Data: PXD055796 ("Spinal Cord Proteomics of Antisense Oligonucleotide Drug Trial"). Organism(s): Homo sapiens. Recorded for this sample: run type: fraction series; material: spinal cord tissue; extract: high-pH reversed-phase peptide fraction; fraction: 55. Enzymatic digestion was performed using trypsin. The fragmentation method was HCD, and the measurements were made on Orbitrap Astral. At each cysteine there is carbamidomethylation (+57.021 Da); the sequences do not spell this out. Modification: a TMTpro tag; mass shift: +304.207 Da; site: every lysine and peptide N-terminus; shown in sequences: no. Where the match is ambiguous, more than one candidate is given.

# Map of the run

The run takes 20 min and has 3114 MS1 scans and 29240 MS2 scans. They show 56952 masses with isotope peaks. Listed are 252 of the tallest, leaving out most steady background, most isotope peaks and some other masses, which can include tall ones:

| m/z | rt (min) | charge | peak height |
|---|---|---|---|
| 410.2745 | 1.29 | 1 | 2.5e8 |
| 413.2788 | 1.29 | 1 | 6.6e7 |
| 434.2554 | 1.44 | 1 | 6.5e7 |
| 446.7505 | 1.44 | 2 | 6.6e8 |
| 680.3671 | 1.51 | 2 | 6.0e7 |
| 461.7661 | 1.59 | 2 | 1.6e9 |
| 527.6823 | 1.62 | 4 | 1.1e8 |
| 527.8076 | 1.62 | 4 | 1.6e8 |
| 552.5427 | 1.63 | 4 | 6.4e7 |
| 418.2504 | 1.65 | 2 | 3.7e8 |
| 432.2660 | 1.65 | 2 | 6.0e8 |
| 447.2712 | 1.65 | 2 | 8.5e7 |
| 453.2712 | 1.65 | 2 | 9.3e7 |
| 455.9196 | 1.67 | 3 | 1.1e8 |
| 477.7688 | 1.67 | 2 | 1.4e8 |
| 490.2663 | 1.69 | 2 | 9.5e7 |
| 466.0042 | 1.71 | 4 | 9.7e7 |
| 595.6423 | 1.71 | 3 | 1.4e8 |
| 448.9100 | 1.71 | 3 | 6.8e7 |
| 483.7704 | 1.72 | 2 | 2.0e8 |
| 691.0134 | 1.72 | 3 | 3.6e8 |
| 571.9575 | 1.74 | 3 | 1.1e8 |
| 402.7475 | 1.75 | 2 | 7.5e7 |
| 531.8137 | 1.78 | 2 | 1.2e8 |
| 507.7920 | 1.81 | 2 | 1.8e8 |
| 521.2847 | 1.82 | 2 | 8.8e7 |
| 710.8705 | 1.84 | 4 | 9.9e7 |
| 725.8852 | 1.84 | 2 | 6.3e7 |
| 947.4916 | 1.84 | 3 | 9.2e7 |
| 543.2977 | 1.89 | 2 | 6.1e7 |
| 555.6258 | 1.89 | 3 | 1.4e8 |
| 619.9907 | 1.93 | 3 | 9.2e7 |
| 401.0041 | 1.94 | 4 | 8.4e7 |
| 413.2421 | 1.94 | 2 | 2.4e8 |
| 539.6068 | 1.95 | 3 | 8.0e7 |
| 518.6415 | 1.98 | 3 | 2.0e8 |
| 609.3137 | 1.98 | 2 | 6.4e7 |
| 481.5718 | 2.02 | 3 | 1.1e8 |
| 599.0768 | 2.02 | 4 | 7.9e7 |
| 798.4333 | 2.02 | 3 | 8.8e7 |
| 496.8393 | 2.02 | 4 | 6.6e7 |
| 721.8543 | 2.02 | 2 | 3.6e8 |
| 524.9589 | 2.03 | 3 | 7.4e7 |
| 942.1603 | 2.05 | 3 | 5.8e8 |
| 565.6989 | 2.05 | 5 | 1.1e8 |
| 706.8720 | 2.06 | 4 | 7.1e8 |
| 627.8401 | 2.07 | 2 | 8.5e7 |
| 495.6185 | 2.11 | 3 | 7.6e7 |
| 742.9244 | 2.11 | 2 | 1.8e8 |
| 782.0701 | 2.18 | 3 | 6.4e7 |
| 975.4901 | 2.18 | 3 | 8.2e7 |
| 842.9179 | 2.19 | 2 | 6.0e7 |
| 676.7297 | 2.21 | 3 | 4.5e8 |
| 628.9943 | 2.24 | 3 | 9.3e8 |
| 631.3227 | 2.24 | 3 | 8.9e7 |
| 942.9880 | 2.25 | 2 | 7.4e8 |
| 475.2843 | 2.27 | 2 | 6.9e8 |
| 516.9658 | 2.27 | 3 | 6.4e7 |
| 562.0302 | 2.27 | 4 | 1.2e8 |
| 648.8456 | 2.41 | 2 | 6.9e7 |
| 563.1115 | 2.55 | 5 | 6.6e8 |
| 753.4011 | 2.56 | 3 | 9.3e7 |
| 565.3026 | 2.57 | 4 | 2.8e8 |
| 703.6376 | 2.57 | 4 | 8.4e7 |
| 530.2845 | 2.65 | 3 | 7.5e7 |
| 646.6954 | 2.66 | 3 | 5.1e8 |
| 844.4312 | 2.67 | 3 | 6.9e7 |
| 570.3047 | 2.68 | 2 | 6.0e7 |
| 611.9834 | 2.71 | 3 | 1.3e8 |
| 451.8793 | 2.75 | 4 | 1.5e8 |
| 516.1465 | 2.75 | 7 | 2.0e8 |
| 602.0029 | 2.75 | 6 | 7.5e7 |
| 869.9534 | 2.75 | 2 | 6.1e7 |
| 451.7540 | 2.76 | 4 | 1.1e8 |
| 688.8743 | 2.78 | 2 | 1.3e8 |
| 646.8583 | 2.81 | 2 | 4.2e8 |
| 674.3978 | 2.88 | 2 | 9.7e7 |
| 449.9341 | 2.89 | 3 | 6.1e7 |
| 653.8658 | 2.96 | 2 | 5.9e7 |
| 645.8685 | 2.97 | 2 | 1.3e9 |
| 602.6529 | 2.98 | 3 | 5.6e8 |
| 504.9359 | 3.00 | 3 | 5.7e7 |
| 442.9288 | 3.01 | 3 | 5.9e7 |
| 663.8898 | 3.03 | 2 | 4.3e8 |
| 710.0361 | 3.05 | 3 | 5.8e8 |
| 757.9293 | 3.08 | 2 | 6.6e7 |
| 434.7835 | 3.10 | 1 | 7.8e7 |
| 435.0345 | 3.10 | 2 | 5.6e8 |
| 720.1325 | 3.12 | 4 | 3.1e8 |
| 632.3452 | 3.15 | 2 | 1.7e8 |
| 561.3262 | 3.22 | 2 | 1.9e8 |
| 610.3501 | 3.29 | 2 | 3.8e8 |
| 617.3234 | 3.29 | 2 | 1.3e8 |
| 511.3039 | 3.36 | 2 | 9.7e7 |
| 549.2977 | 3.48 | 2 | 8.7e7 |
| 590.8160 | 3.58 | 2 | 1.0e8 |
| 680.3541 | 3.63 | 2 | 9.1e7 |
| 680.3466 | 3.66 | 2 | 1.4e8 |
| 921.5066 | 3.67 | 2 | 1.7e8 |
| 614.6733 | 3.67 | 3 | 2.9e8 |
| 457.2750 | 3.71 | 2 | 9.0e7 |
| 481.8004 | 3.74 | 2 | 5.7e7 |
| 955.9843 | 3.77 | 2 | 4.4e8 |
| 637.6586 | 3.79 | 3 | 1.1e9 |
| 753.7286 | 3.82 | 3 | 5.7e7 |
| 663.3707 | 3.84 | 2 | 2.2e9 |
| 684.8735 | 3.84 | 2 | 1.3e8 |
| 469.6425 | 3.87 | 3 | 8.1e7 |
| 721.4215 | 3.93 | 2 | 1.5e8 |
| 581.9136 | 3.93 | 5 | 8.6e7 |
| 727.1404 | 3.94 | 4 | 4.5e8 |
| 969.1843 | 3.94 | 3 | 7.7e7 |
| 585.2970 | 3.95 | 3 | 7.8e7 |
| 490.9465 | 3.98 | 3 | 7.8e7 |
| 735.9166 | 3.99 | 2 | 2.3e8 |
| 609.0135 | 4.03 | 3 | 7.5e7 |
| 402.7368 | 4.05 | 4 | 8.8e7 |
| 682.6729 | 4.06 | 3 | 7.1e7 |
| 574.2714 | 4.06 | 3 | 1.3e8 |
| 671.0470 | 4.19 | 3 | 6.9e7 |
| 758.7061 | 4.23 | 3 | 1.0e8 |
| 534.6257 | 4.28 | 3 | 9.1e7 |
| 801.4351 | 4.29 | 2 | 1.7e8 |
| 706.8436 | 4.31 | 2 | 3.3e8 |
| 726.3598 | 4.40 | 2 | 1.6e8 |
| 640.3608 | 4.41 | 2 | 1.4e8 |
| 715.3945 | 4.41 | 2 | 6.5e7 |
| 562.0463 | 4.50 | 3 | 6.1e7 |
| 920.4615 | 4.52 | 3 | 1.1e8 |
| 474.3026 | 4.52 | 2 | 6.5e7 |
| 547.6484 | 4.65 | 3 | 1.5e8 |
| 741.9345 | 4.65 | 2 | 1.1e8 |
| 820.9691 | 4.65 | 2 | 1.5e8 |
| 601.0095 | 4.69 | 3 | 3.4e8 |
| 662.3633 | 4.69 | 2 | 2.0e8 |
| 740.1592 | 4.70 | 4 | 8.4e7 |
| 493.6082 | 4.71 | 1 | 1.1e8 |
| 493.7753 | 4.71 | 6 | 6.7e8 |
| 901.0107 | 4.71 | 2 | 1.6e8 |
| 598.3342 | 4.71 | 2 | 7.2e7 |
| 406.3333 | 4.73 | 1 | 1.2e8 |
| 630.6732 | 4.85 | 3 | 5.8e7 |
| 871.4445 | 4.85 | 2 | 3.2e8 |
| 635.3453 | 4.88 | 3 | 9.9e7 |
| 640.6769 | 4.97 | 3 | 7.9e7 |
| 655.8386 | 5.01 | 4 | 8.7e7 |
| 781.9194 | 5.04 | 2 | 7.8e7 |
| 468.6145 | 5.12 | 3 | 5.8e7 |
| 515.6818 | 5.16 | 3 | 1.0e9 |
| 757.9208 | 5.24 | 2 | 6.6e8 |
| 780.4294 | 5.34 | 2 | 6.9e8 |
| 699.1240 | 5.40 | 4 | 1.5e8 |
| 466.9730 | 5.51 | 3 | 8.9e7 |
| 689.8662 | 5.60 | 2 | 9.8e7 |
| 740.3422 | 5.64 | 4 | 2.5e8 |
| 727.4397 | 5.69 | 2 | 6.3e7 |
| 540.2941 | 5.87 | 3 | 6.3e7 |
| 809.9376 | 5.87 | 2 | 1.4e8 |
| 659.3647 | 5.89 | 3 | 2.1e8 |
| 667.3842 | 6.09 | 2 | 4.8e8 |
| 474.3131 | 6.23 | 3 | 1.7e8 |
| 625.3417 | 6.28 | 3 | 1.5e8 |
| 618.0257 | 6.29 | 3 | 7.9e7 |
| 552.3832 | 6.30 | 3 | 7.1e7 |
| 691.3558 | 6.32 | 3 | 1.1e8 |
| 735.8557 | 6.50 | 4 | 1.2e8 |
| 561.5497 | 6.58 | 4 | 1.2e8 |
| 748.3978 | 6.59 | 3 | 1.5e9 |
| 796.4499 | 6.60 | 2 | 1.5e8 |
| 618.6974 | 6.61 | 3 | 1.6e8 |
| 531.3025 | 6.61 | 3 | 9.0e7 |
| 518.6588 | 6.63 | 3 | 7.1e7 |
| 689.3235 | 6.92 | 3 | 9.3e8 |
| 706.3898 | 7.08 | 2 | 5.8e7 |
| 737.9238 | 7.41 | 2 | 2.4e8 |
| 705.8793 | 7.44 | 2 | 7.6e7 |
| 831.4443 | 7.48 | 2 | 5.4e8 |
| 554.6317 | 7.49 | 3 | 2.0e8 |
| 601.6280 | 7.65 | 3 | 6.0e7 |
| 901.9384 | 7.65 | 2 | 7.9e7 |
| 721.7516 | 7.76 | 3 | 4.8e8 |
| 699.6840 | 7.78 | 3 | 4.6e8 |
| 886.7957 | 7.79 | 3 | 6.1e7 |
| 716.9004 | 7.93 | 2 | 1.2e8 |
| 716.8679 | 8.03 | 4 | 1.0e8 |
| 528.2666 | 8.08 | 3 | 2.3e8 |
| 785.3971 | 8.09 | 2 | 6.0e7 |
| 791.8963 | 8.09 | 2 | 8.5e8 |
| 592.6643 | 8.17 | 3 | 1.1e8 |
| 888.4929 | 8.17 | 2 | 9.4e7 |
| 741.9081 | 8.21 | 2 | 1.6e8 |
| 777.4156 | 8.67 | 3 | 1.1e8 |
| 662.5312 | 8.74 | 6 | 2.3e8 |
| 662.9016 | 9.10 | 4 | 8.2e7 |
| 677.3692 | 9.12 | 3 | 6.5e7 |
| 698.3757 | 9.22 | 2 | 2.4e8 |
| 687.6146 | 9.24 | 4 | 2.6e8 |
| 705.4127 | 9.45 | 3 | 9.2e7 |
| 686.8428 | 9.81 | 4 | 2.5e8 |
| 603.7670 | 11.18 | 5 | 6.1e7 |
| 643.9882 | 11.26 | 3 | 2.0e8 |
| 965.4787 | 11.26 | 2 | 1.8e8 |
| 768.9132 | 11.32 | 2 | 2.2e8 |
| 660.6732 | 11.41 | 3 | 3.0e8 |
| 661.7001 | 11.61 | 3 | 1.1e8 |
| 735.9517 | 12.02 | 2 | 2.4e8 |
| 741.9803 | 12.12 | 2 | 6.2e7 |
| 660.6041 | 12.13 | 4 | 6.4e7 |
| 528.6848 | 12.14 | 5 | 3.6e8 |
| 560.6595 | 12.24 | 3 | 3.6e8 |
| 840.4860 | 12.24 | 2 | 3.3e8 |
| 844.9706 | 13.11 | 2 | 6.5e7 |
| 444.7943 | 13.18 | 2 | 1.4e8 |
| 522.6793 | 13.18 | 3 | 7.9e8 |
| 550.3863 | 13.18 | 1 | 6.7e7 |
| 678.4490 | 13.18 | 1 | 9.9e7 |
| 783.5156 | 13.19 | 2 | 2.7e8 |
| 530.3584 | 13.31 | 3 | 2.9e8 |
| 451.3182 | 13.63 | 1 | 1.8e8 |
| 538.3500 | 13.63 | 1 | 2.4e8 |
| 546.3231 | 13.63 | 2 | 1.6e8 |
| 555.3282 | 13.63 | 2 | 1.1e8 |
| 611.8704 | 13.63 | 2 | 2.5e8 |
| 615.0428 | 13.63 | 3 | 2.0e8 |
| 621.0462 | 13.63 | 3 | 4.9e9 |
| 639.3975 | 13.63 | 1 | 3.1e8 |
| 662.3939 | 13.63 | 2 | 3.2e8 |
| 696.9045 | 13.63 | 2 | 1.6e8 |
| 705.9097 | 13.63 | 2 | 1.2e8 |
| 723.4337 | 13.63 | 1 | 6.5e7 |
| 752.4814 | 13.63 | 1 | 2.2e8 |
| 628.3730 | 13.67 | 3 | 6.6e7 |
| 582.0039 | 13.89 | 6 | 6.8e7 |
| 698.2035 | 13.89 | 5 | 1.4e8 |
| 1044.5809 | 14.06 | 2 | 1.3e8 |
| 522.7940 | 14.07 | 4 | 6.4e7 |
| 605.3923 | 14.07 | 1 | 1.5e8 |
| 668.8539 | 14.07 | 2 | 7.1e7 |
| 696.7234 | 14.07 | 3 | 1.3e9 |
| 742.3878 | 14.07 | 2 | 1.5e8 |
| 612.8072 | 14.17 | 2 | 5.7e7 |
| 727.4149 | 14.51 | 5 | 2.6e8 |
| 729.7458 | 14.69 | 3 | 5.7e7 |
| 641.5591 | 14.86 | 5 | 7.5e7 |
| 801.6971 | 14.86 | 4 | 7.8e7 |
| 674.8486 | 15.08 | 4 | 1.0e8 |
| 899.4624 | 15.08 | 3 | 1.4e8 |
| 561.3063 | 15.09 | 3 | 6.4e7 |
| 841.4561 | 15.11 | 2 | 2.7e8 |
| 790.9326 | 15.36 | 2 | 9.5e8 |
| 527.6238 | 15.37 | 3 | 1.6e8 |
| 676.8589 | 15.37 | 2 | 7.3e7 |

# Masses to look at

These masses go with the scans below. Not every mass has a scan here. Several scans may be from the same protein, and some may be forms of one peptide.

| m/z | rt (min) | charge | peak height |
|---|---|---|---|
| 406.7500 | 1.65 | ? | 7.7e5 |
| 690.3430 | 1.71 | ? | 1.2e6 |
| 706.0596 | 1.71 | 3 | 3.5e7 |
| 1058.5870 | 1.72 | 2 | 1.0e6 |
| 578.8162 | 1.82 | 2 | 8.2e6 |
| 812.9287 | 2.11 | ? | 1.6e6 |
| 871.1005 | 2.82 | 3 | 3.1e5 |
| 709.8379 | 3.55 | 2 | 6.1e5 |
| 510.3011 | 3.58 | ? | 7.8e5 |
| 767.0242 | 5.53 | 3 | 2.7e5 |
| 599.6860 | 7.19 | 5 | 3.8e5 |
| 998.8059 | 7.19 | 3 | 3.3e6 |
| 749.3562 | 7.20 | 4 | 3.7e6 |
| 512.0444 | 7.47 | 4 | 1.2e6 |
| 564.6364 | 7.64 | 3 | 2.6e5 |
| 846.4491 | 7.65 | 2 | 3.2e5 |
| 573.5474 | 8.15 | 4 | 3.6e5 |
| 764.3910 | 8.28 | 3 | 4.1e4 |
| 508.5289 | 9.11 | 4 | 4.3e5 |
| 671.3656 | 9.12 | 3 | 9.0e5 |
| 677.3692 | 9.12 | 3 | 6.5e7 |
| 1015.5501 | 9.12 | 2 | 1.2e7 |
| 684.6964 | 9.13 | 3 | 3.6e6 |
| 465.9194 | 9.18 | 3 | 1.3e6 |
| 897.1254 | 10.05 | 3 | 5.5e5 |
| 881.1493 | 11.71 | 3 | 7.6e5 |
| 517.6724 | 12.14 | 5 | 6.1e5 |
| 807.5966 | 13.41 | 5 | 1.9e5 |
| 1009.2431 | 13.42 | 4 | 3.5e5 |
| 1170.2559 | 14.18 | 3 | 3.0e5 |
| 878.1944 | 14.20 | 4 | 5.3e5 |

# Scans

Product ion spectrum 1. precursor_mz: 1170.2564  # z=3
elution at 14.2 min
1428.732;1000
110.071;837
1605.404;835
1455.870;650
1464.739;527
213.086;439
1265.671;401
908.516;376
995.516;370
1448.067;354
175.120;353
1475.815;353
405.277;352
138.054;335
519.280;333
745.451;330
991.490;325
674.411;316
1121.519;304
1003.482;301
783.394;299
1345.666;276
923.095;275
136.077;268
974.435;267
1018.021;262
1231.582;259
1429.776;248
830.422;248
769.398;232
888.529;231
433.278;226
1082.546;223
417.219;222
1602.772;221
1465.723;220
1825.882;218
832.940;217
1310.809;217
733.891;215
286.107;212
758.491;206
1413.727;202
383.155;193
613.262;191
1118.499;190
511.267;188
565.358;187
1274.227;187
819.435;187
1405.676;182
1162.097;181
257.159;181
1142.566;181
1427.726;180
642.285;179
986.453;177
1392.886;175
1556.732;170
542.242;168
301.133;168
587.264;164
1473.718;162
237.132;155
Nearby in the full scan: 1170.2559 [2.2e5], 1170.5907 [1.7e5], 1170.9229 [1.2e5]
Peak labels: 175.120 y1; 417.219 y3; 1003.482 y9; 1118.499 y10; 1231.582 y11; 1473.718 y13; 1602.772 y14; 433.278 b1; 674.411 b3; 745.451 b4; 908.516 b5; 1265.671 b8; 1428.732 b9; 783.394 b10(2+); 832.940 b11(2+); 1018.021 b14(2+); 1082.546 b15(2+); 301.133 y5-H2O(2+); 986.453 y9-NH3; 1825.882 y16-H2O; 405.277 a1; 237.132 internal HV; 110.071 immonium H; 136.077 immonium Y
Rank 1: QLQAYEVEYHVLQEELIDSSPLSDNQR picked at isotope +1 (confidence 99%)
From: TBC1 domain family member 1 (TBC1D1, Q86TI0)

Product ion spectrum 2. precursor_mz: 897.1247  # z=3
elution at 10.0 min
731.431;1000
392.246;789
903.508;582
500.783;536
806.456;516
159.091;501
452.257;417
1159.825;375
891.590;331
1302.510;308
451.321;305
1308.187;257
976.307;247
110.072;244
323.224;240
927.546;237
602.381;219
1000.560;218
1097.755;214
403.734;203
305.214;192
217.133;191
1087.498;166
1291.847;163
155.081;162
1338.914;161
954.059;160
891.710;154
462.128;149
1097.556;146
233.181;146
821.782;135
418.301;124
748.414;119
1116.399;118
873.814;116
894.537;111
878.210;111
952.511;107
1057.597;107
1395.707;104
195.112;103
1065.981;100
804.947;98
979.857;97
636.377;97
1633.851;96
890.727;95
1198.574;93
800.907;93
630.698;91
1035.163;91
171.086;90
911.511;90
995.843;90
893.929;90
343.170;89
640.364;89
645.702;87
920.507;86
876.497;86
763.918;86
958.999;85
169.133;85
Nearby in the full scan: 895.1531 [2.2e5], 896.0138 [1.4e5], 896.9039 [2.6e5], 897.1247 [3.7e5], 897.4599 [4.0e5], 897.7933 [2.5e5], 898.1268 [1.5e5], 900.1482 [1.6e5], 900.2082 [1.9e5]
Peak labels: 451.321 y1; 806.456 y4; 403.734 y4(2+); 903.508 y5; 452.257 y5(2+); 1000.560 y6; 500.783 y6(2+); 392.246 b1; 602.381 b3; 731.431 b4; 927.546 b6; 155.081 internal GP; 195.112 internal PP; 462.128 internal CEDG; 305.214 whole tag
Rank 1: SPLEPVCEDGPFGPPPEEK (confidence 99%)
From: TBC1 domain family member 1 (TBC1D1, Q86TI0)

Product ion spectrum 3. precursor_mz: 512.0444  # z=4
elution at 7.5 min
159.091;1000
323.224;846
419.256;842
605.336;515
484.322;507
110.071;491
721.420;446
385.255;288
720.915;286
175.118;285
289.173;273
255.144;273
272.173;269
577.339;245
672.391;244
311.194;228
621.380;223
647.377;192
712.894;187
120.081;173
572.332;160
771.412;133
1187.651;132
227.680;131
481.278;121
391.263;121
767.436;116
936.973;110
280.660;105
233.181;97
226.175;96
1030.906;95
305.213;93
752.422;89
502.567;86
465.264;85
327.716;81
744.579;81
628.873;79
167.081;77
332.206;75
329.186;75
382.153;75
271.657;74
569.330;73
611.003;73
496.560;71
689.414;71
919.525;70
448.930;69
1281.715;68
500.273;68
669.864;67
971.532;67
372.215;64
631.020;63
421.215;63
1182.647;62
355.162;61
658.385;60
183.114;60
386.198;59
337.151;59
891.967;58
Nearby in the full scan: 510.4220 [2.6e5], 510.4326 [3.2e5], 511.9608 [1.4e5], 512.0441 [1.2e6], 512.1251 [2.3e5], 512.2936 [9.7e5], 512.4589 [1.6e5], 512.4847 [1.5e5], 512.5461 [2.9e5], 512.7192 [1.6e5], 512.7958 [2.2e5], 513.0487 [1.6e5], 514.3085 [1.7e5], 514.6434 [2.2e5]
Peak labels: none
Rank 1: none found

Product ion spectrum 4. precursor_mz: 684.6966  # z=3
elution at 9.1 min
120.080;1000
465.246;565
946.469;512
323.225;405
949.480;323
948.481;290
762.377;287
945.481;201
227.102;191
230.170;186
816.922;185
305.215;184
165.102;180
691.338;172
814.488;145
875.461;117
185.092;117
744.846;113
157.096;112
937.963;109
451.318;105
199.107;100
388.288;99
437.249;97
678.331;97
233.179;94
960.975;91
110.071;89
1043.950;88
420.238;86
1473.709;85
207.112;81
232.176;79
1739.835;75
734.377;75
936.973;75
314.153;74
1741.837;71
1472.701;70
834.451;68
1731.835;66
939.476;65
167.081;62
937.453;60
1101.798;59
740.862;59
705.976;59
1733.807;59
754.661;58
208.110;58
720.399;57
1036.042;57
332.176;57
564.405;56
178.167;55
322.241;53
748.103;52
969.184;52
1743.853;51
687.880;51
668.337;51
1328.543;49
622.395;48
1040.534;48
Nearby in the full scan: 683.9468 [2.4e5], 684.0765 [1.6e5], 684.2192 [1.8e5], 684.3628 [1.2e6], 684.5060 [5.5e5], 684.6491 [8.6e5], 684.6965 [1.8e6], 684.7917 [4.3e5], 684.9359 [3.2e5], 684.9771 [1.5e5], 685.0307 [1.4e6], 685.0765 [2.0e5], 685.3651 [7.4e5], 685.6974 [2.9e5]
Peak labels: 451.318 y1; 564.405 y2; 814.488 y4; 687.880 y9(2+); 816.922 y11(2+); 420.238 b1; 678.331 b3; 305.215 whole tag
Rank 1: DEELSCTVVELK and a sodium ion in place of a proton (+21.982 Da), position not fixed by the fragments (confidence 25%)
From: Alpha-1-antichymotrypsin (SERPINA3, P01011), if the peptide is right

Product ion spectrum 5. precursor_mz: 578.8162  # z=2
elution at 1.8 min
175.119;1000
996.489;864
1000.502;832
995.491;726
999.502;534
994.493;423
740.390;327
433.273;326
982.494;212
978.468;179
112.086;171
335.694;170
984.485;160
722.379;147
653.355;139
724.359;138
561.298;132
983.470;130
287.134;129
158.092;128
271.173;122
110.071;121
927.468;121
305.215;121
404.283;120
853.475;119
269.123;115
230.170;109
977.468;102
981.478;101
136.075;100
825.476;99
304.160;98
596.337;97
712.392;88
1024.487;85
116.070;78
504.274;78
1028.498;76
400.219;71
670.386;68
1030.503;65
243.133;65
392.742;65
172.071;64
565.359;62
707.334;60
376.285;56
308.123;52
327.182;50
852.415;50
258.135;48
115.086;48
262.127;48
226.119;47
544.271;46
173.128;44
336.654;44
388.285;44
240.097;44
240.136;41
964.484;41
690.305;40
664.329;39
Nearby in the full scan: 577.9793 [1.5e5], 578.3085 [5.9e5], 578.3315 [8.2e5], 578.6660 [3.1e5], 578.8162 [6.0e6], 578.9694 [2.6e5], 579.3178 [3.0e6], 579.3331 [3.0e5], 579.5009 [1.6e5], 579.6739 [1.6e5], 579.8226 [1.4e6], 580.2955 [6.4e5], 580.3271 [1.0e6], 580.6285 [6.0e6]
Peak labels: 175.119 y1; 304.160 y2; 504.274 y4; 561.298 y5; 724.359 y6; 433.273 b1; 596.337 b2; 653.355 b3; 740.390 b4; 853.475 b5; 158.092 y1-NH3; 287.134 y2-NH3; 400.219 y3-NH3; 544.271 y5-NH3; 707.334 y6-NH3; 722.379 b4-H2O; 712.392 a4; 825.476 a5; 308.123 internal YGS; 112.086 immonium R-NH3; 136.075 immonium Y; 305.215 whole tag
Rank 1: QYGSLER (confidence 99%)
From: Protein kinase C and casein kinase substrate in neurons protein 1 (PACSIN1, Q9BY11)

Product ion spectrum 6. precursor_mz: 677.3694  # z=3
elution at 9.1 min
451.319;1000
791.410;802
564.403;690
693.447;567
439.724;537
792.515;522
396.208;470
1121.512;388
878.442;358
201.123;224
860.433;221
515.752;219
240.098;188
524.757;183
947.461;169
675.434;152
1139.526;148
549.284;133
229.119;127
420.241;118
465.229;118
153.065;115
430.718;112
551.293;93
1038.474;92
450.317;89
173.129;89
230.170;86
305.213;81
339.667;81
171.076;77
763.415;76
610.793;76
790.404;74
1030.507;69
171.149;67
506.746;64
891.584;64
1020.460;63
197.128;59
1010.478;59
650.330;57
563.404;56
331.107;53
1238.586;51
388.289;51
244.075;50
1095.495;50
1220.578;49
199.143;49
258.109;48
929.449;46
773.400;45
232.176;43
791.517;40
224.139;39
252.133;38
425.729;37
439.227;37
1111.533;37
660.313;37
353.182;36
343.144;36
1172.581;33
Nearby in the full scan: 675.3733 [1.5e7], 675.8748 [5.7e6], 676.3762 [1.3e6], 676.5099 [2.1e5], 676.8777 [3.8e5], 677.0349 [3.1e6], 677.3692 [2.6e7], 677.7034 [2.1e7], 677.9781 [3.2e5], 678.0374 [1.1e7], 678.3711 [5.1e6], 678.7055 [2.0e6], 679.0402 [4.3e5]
Peak labels: 451.319 y1; 564.403 y2; 693.447 y3; 792.515 y4; 891.584 y5; 420.241 b1; 549.284 b2; 791.410 b4; 878.442 b5; 1038.474 b6; 1139.526 b7; 1238.586 b8; 675.434 y3-H2O; 660.313 b3-H2O; 773.400 b4-H2O; 860.433 b5-H2O; 1020.460 b6-H2O; 1121.512 b7-H2O; 1220.578 b8-H2O; 650.330 a3; 763.415 a4; 1010.478 a6; 1111.533 a7; 171.149 internal VV-CO; 173.129 internal LS-CO; 199.143 internal VV; 201.123 internal LS; 229.119 internal VE; 305.213 whole tag
Rank 1: DEELSCTVVELK (confidence 99%)
From: Alpha-1-antichymotrypsin (SERPINA3, P01011)

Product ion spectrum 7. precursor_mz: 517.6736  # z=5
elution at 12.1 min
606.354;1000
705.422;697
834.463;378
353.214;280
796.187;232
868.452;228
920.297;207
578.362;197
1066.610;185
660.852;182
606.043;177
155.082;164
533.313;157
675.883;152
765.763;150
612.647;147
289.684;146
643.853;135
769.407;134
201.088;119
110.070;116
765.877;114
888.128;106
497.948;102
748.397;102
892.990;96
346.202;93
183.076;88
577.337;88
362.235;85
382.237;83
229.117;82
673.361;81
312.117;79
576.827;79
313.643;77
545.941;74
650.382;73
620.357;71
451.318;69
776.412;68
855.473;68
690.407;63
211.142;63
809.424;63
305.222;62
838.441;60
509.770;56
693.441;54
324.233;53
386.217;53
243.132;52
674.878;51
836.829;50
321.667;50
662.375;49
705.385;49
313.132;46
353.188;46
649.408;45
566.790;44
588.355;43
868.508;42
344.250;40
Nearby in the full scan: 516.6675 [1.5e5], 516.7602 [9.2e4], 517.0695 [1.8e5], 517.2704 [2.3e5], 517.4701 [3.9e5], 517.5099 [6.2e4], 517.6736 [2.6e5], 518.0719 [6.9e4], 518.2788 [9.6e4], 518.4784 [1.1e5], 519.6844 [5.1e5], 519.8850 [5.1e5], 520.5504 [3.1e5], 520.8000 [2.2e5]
Peak labels: none
Rank 1: none found

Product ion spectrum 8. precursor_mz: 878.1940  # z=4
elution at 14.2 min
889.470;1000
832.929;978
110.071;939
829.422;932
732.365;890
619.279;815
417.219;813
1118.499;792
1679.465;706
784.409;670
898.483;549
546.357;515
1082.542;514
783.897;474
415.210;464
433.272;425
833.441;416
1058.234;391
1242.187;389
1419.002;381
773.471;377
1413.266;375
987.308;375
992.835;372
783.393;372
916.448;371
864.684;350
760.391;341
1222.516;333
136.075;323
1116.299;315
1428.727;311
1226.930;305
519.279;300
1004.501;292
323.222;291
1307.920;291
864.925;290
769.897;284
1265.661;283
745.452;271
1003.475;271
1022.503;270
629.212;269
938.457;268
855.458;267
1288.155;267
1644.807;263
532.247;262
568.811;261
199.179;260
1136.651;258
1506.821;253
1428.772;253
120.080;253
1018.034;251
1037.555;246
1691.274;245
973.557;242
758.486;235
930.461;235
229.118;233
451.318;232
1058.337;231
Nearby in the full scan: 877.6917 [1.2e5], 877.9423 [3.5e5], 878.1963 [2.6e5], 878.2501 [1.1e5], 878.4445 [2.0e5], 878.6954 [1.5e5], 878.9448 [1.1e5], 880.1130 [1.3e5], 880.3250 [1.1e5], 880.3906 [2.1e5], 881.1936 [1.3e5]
Peak labels: 417.219 y3; 532.247 y4; 619.279 y5; 732.365 y6; 829.422 y7; 415.210 y7(2+); 916.448 y8; 1003.475 y9; 1118.499 y10; 433.272 b1; 546.357 b2; 745.452 b4; 1037.555 b6; 1265.661 b8; 1428.727 b9; 783.393 b10(2+); 832.929 b11(2+); 889.470 b12(2+); 1018.034 b14(2+); 1082.542 b15(2+); 1288.155 b19-NH3(2+); 229.118 internal EV; 110.071 immonium H; 136.075 immonium Y; 783.897 b10(2+) iso1
Rank 1: QLQAYEVEYHVLQEELIDSSPLSDNQR picked at isotope +2 (confidence 99%)
From: TBC1 domain family member 1 (TBC1D1, Q86TI0)

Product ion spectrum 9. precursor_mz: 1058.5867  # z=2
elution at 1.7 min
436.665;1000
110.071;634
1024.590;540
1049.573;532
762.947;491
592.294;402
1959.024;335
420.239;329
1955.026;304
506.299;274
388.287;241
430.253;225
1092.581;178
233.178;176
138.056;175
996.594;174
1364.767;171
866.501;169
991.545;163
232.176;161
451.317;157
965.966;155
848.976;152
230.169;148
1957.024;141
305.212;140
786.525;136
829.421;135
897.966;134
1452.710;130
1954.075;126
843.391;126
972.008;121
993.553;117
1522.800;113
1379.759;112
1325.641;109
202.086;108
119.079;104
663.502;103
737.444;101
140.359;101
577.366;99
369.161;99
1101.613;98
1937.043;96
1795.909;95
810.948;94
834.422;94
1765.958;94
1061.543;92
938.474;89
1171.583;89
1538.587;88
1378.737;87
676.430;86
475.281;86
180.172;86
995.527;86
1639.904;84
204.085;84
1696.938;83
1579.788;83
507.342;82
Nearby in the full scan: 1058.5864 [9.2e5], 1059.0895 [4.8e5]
Peak labels: 451.317 y1; 737.444 y4; 866.501 y5; 995.527 y6; 1092.581 y7; 762.947 y8(2+); 1639.904 y9; 1696.938 y10; 848.976 y10(2+); 420.239 b1; 592.294 b3; 1024.590 b4; 996.594 a4; 1049.573 p-H2O(2+); 305.212 whole tag
Rank 1: DGDKPEETQGK (confidence 99%)
From: Neutral alpha-glucosidase AB (GANAB, Q14697)

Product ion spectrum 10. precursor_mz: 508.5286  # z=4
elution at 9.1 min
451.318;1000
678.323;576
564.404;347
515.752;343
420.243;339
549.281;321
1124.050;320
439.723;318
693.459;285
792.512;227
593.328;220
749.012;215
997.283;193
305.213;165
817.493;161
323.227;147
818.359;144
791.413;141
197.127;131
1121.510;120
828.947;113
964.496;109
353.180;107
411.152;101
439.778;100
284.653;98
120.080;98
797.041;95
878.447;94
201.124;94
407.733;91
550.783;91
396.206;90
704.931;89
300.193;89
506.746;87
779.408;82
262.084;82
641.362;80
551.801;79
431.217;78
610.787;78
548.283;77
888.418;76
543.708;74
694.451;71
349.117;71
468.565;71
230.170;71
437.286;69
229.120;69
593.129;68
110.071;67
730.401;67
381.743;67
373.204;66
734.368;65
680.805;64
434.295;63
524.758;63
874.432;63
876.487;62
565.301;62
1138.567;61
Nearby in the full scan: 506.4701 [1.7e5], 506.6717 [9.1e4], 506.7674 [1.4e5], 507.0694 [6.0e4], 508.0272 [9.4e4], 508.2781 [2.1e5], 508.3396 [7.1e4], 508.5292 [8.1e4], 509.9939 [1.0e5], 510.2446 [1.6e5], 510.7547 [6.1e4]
Peak labels: 451.318 y1; 564.404 y2; 693.459 y3; 792.512 y4; 420.243 b1; 549.281 b2; 678.323 b3; 791.413 b4; 878.447 b5; 434.295 y1-NH3; 437.286 y5-H2O(2+); 1121.510 b7-H2O; 300.193 internal TVV; 349.117 internal SCT; 305.213 whole tag
Rank 1: DEELSCTVVELK picked at isotope +1 (confidence 99%)
From: Alpha-1-antichymotrypsin (SERPINA3, P01011)

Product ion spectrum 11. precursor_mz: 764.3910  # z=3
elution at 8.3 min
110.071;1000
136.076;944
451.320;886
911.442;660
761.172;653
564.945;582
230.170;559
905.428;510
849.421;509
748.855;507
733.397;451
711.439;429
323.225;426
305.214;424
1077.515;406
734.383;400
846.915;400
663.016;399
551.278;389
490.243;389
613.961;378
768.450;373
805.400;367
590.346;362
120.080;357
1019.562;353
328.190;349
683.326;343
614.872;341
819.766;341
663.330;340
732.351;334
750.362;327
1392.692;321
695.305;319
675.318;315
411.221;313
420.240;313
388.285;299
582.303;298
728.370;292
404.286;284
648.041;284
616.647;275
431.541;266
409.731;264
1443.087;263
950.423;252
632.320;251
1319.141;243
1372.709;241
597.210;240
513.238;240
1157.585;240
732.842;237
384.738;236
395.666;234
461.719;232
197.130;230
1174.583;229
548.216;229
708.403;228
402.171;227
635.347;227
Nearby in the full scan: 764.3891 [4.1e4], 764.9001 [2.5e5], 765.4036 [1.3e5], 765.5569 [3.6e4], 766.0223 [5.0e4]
Peak labels: 451.320 y1; 711.439 y3; 768.450 y4; 384.738 y4(2+); 420.240 b1; 663.330 b3; 750.362 b4; 849.421 b5; 732.351 b4-H2O; 1174.583 b8-H2O; 136.076 immonium Y; 305.214 whole tag
Rank 1: DENSVELTMAEGPYK (confidence 98%)
From: Neutral alpha-glucosidase AB (GANAB, Q14697)

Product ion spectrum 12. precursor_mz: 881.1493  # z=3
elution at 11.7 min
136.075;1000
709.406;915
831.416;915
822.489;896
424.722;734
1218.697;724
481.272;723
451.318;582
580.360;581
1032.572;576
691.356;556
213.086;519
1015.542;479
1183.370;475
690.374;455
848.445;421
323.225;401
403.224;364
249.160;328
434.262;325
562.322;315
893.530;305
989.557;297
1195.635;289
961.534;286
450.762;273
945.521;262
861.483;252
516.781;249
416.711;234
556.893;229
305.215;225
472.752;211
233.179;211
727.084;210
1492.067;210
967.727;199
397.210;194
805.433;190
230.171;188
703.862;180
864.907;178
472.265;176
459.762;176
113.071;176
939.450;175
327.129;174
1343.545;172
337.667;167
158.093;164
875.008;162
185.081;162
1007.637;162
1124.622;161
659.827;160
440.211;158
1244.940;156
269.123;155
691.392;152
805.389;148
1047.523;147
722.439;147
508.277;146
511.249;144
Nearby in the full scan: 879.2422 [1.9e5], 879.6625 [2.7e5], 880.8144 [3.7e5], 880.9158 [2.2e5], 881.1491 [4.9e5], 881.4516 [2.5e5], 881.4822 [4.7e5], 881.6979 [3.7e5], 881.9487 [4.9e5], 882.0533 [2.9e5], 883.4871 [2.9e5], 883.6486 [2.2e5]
Peak labels: 451.318 y1; 580.360 y2; 709.406 y3; 822.489 y4; 893.530 y5; 1218.697 y8; 434.262 b1; 848.445 b4; 424.722 b4(2+); 961.534 b5; 481.272 b5(2+); 1032.572 b6; 516.781 b6(2+); 1195.635 b7; 691.392 y3-H2O; 831.416 b4-NH3; 472.265 b5-H2O(2+); 472.752 b5-NH3(2+); 1015.542 b6-NH3; 508.277 b6-NH3(2+); 213.086 internal PD; 327.129 internal NPD; 397.210 internal PDLA; 136.075 immonium Y; 305.215 whole tag
Rank 1: EQ(deam)ERLAYINPDLALEEK picked at isotope +1 (confidence 90%)
From: Stress-induced-phosphoprotein 1 (STIP1, P31948)

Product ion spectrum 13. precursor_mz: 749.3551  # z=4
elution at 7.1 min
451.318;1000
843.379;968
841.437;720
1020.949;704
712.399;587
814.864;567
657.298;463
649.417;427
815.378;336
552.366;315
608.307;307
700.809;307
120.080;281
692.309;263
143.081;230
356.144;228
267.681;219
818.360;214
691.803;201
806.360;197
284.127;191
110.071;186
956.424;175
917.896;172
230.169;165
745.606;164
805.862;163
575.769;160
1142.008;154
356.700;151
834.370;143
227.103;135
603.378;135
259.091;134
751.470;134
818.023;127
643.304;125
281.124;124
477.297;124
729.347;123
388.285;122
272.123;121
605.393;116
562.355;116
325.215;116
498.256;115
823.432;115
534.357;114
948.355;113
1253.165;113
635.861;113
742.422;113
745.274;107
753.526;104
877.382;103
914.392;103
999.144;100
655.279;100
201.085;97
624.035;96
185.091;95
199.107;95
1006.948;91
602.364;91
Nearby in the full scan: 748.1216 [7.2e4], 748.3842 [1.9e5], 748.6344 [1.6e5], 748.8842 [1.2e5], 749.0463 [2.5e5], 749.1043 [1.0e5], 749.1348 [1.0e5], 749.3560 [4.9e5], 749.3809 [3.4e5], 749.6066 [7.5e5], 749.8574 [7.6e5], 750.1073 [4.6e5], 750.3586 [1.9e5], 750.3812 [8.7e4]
Peak labels: 451.318 y1; 552.366 y2; 712.399 y3; 356.700 y3(2+); 841.437 y4; 477.297 b2; 575.769 b8(2+); 657.298 b9(2+); 700.809 b10(2+); 814.864 b12(2+); 843.379 b13(2+); 956.424 b15(2+); 1020.949 b16(2+); 1142.008 b18(2+); 534.357 y2-H2O; 267.681 y2-H2O(2+); 823.432 y4-H2O; 691.803 b10-H2O(2+); 805.862 b12-H2O(2+); 834.370 b13-H2O(2+); 199.107 internal PE-CO; 227.103 internal PE; 259.091 internal EE; 356.144 internal PEE; 110.071 immonium H; 120.080 immonium F; 692.309 b10-H2O(2+) iso1; 806.360 b12-H2O(2+) iso1
Rank 1: ATFGCHDGYSLDGPEEIECTK (confidence 99%)
From: Beta-2-glycoprotein 1 (APOH, P02749)

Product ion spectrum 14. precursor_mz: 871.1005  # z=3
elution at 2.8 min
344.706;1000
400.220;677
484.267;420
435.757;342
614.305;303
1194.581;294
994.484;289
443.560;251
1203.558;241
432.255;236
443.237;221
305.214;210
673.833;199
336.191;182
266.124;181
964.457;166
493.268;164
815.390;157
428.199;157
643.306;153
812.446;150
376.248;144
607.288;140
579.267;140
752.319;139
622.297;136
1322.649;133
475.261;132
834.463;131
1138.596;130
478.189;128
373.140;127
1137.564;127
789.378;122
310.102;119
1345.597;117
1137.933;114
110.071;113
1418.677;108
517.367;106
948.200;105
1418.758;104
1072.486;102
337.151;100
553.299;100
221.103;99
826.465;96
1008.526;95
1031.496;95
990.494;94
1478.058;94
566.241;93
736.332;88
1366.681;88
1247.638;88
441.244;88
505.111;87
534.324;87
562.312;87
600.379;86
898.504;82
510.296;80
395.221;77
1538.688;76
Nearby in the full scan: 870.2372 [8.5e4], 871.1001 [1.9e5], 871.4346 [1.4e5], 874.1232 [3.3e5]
Peak labels: 432.255 y4; 834.463 y8; 1008.526 y10; 1137.564 y11; 1366.681 y13; 376.248 b1; 534.324 b3; 336.191 b4(2+); 400.220 b5(2+); 898.504 b6; 493.268 b7(2+); 673.833 b10(2+); 441.244 b6-NH3(2+); 484.267 b7-H2O(2+); 614.305 b9-H2O(2+); 1031.496 b17-NH3(2+); 110.071 immonium H; 305.214 whole tag
Rank 1: AGTHQVSMETQESSSTLTVASR (confidence 99%)
From: A-kinase anchor protein 10, mitochondrial (AKAP10, O43572)

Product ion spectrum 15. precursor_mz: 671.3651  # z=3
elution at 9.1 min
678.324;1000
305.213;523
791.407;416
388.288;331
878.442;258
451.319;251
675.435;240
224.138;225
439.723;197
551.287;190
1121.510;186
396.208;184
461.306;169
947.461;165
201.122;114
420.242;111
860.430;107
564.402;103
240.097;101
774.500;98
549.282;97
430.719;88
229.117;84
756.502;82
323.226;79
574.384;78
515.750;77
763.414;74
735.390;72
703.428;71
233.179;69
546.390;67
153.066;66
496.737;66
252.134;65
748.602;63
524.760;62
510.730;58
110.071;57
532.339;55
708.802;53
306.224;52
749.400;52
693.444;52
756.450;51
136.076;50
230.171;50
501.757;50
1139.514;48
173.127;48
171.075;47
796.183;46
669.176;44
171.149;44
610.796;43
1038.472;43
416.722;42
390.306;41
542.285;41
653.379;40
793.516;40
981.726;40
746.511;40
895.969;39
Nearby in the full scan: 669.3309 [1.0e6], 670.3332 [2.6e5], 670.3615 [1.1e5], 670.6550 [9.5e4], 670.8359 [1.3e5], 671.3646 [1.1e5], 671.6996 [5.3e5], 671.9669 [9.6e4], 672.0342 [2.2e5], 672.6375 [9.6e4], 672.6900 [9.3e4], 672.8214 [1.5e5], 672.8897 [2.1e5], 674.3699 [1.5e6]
Peak labels: none
Rank 1: no reliable match

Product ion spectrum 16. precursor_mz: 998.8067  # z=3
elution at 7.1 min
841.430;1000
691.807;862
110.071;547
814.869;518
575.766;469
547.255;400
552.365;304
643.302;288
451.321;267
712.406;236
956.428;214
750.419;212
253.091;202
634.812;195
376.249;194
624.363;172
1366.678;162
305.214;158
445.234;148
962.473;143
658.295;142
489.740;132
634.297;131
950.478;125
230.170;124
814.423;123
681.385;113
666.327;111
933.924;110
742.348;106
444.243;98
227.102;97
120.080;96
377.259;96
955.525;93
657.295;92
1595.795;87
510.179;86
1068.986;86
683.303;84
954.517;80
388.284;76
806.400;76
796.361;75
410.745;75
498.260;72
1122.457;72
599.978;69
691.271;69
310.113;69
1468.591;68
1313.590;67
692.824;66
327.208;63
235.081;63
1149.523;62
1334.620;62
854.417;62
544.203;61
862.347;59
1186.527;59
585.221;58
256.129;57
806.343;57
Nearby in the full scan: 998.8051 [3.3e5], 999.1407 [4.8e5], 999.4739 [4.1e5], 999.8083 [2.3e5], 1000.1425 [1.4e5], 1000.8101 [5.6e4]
The same neutral mass as scan 13, in a different charge state and at about the same time. The peaks in common include that scan's b8(2+), b9(2+), b12(2+), b15(2+), y1, y2 and y3.
Peak labels: 451.321 y1; 552.365 y2; 712.406 y3; 954.517 y5; 1366.678 y9; 376.249 b1; 624.363 b3; 681.385 b4; 841.430 b5; 489.740 b6(2+); 547.255 b7(2+); 575.766 b8(2+); 1313.590 b9; 657.295 b9(2+); 814.869 b12(2+); 956.428 b15(2+); 1068.986 y16-NH3(2+); 691.807 b10-H2O(2+); 227.102 internal PE; 253.091 internal HD; 310.113 internal HDG; 110.071 immonium H; 120.080 immonium F; 305.214 whole tag; 955.525 y5 iso1
Rank 1: ATFGCHDGYSLDGPEEIECTK (confidence 99%)
From: Beta-2-glycoprotein 1 (APOH, P02749)

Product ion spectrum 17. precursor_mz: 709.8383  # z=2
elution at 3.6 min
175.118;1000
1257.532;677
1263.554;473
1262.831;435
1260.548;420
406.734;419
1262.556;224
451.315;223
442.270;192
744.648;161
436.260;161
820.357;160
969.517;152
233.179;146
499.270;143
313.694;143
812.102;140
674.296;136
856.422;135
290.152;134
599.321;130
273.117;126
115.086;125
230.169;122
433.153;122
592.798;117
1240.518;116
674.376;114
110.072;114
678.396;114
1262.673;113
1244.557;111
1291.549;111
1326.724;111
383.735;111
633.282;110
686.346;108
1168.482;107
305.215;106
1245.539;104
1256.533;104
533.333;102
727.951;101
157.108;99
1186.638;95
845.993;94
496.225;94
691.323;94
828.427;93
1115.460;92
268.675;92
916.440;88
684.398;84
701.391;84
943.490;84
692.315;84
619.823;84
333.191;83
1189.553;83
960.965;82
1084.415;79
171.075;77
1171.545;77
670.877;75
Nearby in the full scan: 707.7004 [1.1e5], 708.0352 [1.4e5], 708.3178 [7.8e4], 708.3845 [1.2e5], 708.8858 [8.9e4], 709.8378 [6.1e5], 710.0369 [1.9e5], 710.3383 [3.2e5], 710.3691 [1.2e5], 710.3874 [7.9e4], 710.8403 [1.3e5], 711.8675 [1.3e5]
Peak labels: 175.118 y1; 691.323 y5; 820.357 y6; 436.260 b1; 599.321 b2; 856.422 b4; 969.517 b5; 1244.557 b7; 157.108 y1-H2O; 273.117 y2-NH3; 433.153 y3-NH3; 674.296 y5-NH3; 828.427 a4; 305.215 whole tag
Rank 1: MYEQLCDR (confidence 99%)
From: C-Maf-inducing protein (CMIP, Q8IY22)

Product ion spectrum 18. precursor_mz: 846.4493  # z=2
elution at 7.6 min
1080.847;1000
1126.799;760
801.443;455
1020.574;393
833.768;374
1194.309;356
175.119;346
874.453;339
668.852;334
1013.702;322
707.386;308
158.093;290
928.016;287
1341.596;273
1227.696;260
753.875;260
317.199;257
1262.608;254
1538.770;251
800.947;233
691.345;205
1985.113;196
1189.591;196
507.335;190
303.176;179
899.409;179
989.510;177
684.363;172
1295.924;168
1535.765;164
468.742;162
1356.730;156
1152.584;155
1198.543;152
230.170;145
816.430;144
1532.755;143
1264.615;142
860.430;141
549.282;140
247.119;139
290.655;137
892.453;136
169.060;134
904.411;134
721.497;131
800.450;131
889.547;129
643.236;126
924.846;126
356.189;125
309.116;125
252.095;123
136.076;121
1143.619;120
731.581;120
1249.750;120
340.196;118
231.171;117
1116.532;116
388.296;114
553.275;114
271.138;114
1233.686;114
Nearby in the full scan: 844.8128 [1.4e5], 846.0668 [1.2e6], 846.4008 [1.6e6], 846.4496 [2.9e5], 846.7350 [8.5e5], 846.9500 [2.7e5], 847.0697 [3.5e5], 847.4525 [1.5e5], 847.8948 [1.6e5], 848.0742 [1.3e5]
Peak labels: 175.119 y1; 800.450 y7; 1143.619 y10; 549.282 b2; 892.453 b5; 989.510 b6; 158.093 y1-NH3; 874.453 b5-H2O
Rank 1: EDITEPAICALR (confidence 90%)
From: Catenin beta-1 (CTNNB1, P35222)

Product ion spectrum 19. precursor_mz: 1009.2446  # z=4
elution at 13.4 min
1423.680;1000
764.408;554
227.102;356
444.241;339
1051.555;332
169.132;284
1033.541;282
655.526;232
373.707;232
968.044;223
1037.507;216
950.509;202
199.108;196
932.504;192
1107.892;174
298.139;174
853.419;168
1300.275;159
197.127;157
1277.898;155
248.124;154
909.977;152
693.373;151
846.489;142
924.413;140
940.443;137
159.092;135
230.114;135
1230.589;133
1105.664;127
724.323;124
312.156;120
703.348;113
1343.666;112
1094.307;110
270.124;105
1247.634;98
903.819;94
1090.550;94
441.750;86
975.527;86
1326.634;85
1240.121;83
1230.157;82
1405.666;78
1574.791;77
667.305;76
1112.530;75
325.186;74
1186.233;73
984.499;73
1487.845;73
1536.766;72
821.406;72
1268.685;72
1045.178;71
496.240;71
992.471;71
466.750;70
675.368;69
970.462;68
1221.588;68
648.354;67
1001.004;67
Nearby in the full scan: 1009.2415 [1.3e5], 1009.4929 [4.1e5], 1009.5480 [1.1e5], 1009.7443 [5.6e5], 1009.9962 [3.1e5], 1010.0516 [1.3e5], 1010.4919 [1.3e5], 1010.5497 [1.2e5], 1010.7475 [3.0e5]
Peak labels: 853.419 y7; 940.443 y8; 1112.530 y10; 1326.634 y12; 1423.680 y13; 1536.766 y14; 1230.589 y22(2+); 693.373 b4; 764.408 b5; 950.509 b7; 1051.555 b8; 1574.791 b13; 1405.666 y13-H2O; 703.348 y13-H2O(2+); 1221.588 y22-H2O(2+); 675.368 b4-H2O; 932.504 b7-H2O; 1033.541 b8-H2O; 169.132 internal PV-CO; 197.127 internal PV; 199.108 internal TP; 227.102 internal PE; 298.139 internal PEA; 312.156 internal PVD; 667.305 internal PPSQEQ; 159.092 immonium W
Rank 1: EASTAVSTPEAPEPPSQEQWAIPVDATSPVGDFYR (confidence 90%)
From: Superkiller complex protein 2 (SKIC2, Q15477)

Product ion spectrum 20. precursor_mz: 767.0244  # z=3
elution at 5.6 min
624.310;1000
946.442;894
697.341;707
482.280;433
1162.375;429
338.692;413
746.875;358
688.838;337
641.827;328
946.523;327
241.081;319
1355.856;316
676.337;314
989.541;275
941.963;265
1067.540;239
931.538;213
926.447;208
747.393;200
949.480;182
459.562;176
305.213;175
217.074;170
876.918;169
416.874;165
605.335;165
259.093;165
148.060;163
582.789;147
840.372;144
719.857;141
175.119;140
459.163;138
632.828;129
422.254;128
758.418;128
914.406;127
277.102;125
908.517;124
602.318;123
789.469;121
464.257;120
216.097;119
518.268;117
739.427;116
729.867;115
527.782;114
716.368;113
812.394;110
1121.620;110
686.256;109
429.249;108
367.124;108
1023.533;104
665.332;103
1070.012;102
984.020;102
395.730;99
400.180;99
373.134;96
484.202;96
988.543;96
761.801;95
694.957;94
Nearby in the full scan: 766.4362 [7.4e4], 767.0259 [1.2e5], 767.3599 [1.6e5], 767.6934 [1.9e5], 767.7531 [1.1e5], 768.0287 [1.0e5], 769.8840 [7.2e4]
Peak labels: 148.060 y1; 277.102 y2; 605.335 b2; 338.692 b3(2+); 949.480 b5; 582.789 b7(2+); 697.341 b9(2+); 746.875 b10(2+); 812.394 b11(2+); 876.918 b12(2+); 926.447 b13(2+); 259.093 y2-H2O; 373.134 y3-H2O; 624.310 b8-H2O(2+); 688.838 b9-NH3(2+); 946.442 b14-NH3(2+); 216.097 internal SQ; 400.180 internal EVGN; 305.213 whole tag
Rank 1: YHALCSQTQVMEVGNEE (confidence 99%)
From: Lysophosphatidic acid phosphatase type 6 (ACP6, Q9NPH0)

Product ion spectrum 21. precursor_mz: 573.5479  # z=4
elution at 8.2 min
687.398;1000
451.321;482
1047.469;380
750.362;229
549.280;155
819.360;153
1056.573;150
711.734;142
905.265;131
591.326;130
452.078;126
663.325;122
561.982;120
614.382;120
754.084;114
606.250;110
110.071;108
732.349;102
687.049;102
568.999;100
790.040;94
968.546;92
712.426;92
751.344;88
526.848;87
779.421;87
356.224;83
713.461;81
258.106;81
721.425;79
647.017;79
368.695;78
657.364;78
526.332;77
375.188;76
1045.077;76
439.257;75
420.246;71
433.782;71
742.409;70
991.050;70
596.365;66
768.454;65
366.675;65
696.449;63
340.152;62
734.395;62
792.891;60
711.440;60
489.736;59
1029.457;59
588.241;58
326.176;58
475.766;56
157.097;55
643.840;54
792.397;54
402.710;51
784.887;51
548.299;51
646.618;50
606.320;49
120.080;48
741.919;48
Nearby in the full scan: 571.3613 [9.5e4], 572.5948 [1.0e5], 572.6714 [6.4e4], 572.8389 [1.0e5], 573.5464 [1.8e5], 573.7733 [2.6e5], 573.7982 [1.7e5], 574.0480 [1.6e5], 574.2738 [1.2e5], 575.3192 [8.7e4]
The same neutral mass as scan 11, at another charge and at about the same time. Recurring here: that scan's b1, b3, b4, y1, y3 and y4.
Peak labels: 451.321 y1; 614.382 y2; 711.440 y3; 356.224 y3(2+); 768.454 y4; 968.546 y6; 657.364 y9(2+); 420.246 b1; 549.280 b2; 663.325 b3; 750.362 b4; 475.766 y6-H2O(2+); 732.349 b4-H2O
Rank 1: DENSVELTMAEGPYK (confidence 99%)
From: Neutral alpha-glucosidase AB (GANAB, Q14697)

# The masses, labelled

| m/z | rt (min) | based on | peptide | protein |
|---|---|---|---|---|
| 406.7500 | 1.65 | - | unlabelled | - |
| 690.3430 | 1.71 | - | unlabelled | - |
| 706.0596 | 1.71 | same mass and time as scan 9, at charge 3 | DGDKPEETQGK | GANAB |
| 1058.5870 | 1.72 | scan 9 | DGDKPEETQGK | GANAB |
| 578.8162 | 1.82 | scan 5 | QYGSLER | PACSIN1 |
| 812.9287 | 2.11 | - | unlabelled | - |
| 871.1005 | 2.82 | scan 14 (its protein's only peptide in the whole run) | AGTHQVSMETQESSSTLTVASR | AKAP10 (rests on one peptide) |
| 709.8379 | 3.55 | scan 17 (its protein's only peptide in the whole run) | MYEQLCDR | CMIP (rests on one peptide) |
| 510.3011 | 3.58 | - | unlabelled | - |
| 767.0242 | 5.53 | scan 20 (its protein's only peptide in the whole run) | YHALCSQTQVMEVGNEE | ACP6 (rests on one peptide) |
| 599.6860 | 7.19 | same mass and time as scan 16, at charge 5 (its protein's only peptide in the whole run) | ATFGCHDGYSLDGPEEIECTK | APOH (rests on one peptide) |
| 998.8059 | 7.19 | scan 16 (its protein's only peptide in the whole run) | ATFGCHDGYSLDGPEEIECTK | APOH (rests on one peptide) |
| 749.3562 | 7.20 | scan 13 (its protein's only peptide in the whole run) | ATFGCHDGYSLDGPEEIECTK | APOH (rests on one peptide) |
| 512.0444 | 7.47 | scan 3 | unlabelled | - |
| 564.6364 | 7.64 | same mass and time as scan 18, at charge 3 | EDITEPAICALR | CTNNB1 |
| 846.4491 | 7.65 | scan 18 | EDITEPAICALR | CTNNB1 |
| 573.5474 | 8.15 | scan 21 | DENSVELTMAEGPYK | GANAB |
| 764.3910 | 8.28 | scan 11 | DENSVELTMAEGPYK | GANAB |
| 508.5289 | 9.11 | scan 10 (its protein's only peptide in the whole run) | DEELSCTVVELK picked at isotope +1 | SERPINA3 (rests on one peptide) |
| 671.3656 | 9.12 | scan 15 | unlabelled | - |
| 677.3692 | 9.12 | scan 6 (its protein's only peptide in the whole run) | DEELSCTVVELK | SERPINA3 (rests on one peptide) |
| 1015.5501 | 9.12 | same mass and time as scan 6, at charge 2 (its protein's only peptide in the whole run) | DEELSCTVVELK | SERPINA3 (rests on one peptide) |
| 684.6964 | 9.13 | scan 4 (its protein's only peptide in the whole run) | DEELSCTVVELK and a sodium ion in place of a proton (+21.982 Da), position not fixed by the fragments (only a guess) | SERPINA3, if the peptide is right (rests on one peptide) |
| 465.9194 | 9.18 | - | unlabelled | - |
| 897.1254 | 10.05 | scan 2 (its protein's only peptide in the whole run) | SPLEPVCEDGPFGPPPEEK | TBC1D1 (rests on one peptide) |
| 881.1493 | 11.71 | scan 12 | EQ(deam)ERLAYINPDLALEEK picked at isotope +1 | STIP1 |
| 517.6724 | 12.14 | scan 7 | unlabelled | - |
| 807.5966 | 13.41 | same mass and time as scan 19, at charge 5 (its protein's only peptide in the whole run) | EASTAVSTPEAPEPPSQEQWAIPVDATSPVGDFYR | SKIC2 (rests on one peptide) |
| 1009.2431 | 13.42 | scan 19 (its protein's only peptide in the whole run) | EASTAVSTPEAPEPPSQEQWAIPVDATSPVGDFYR | SKIC2 (rests on one peptide) |
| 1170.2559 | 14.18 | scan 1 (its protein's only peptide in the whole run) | QLQAYEVEYHVLQEELIDSSPLSDNQR picked at isotope +1 | TBC1D1 (rests on one peptide) |
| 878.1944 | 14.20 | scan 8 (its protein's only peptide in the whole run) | QLQAYEVEYHVLQEELIDSSPLSDNQR picked at isotope +2 | TBC1D1 (rests on one peptide) |

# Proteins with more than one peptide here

- Scans 1, 2 and 8: 2 peptides of TBC1 domain family member 1 (TBC1D1, Q86TI0). These scans cover residues 695-713 and 1053-1079 of its 1168 residues.
- Scans 9, 11 and 21: 2 peptides of Neutral alpha-glucosidase AB (GANAB, Q14697). These scans cover residues 134-148 and 207-217 of its 944 residues.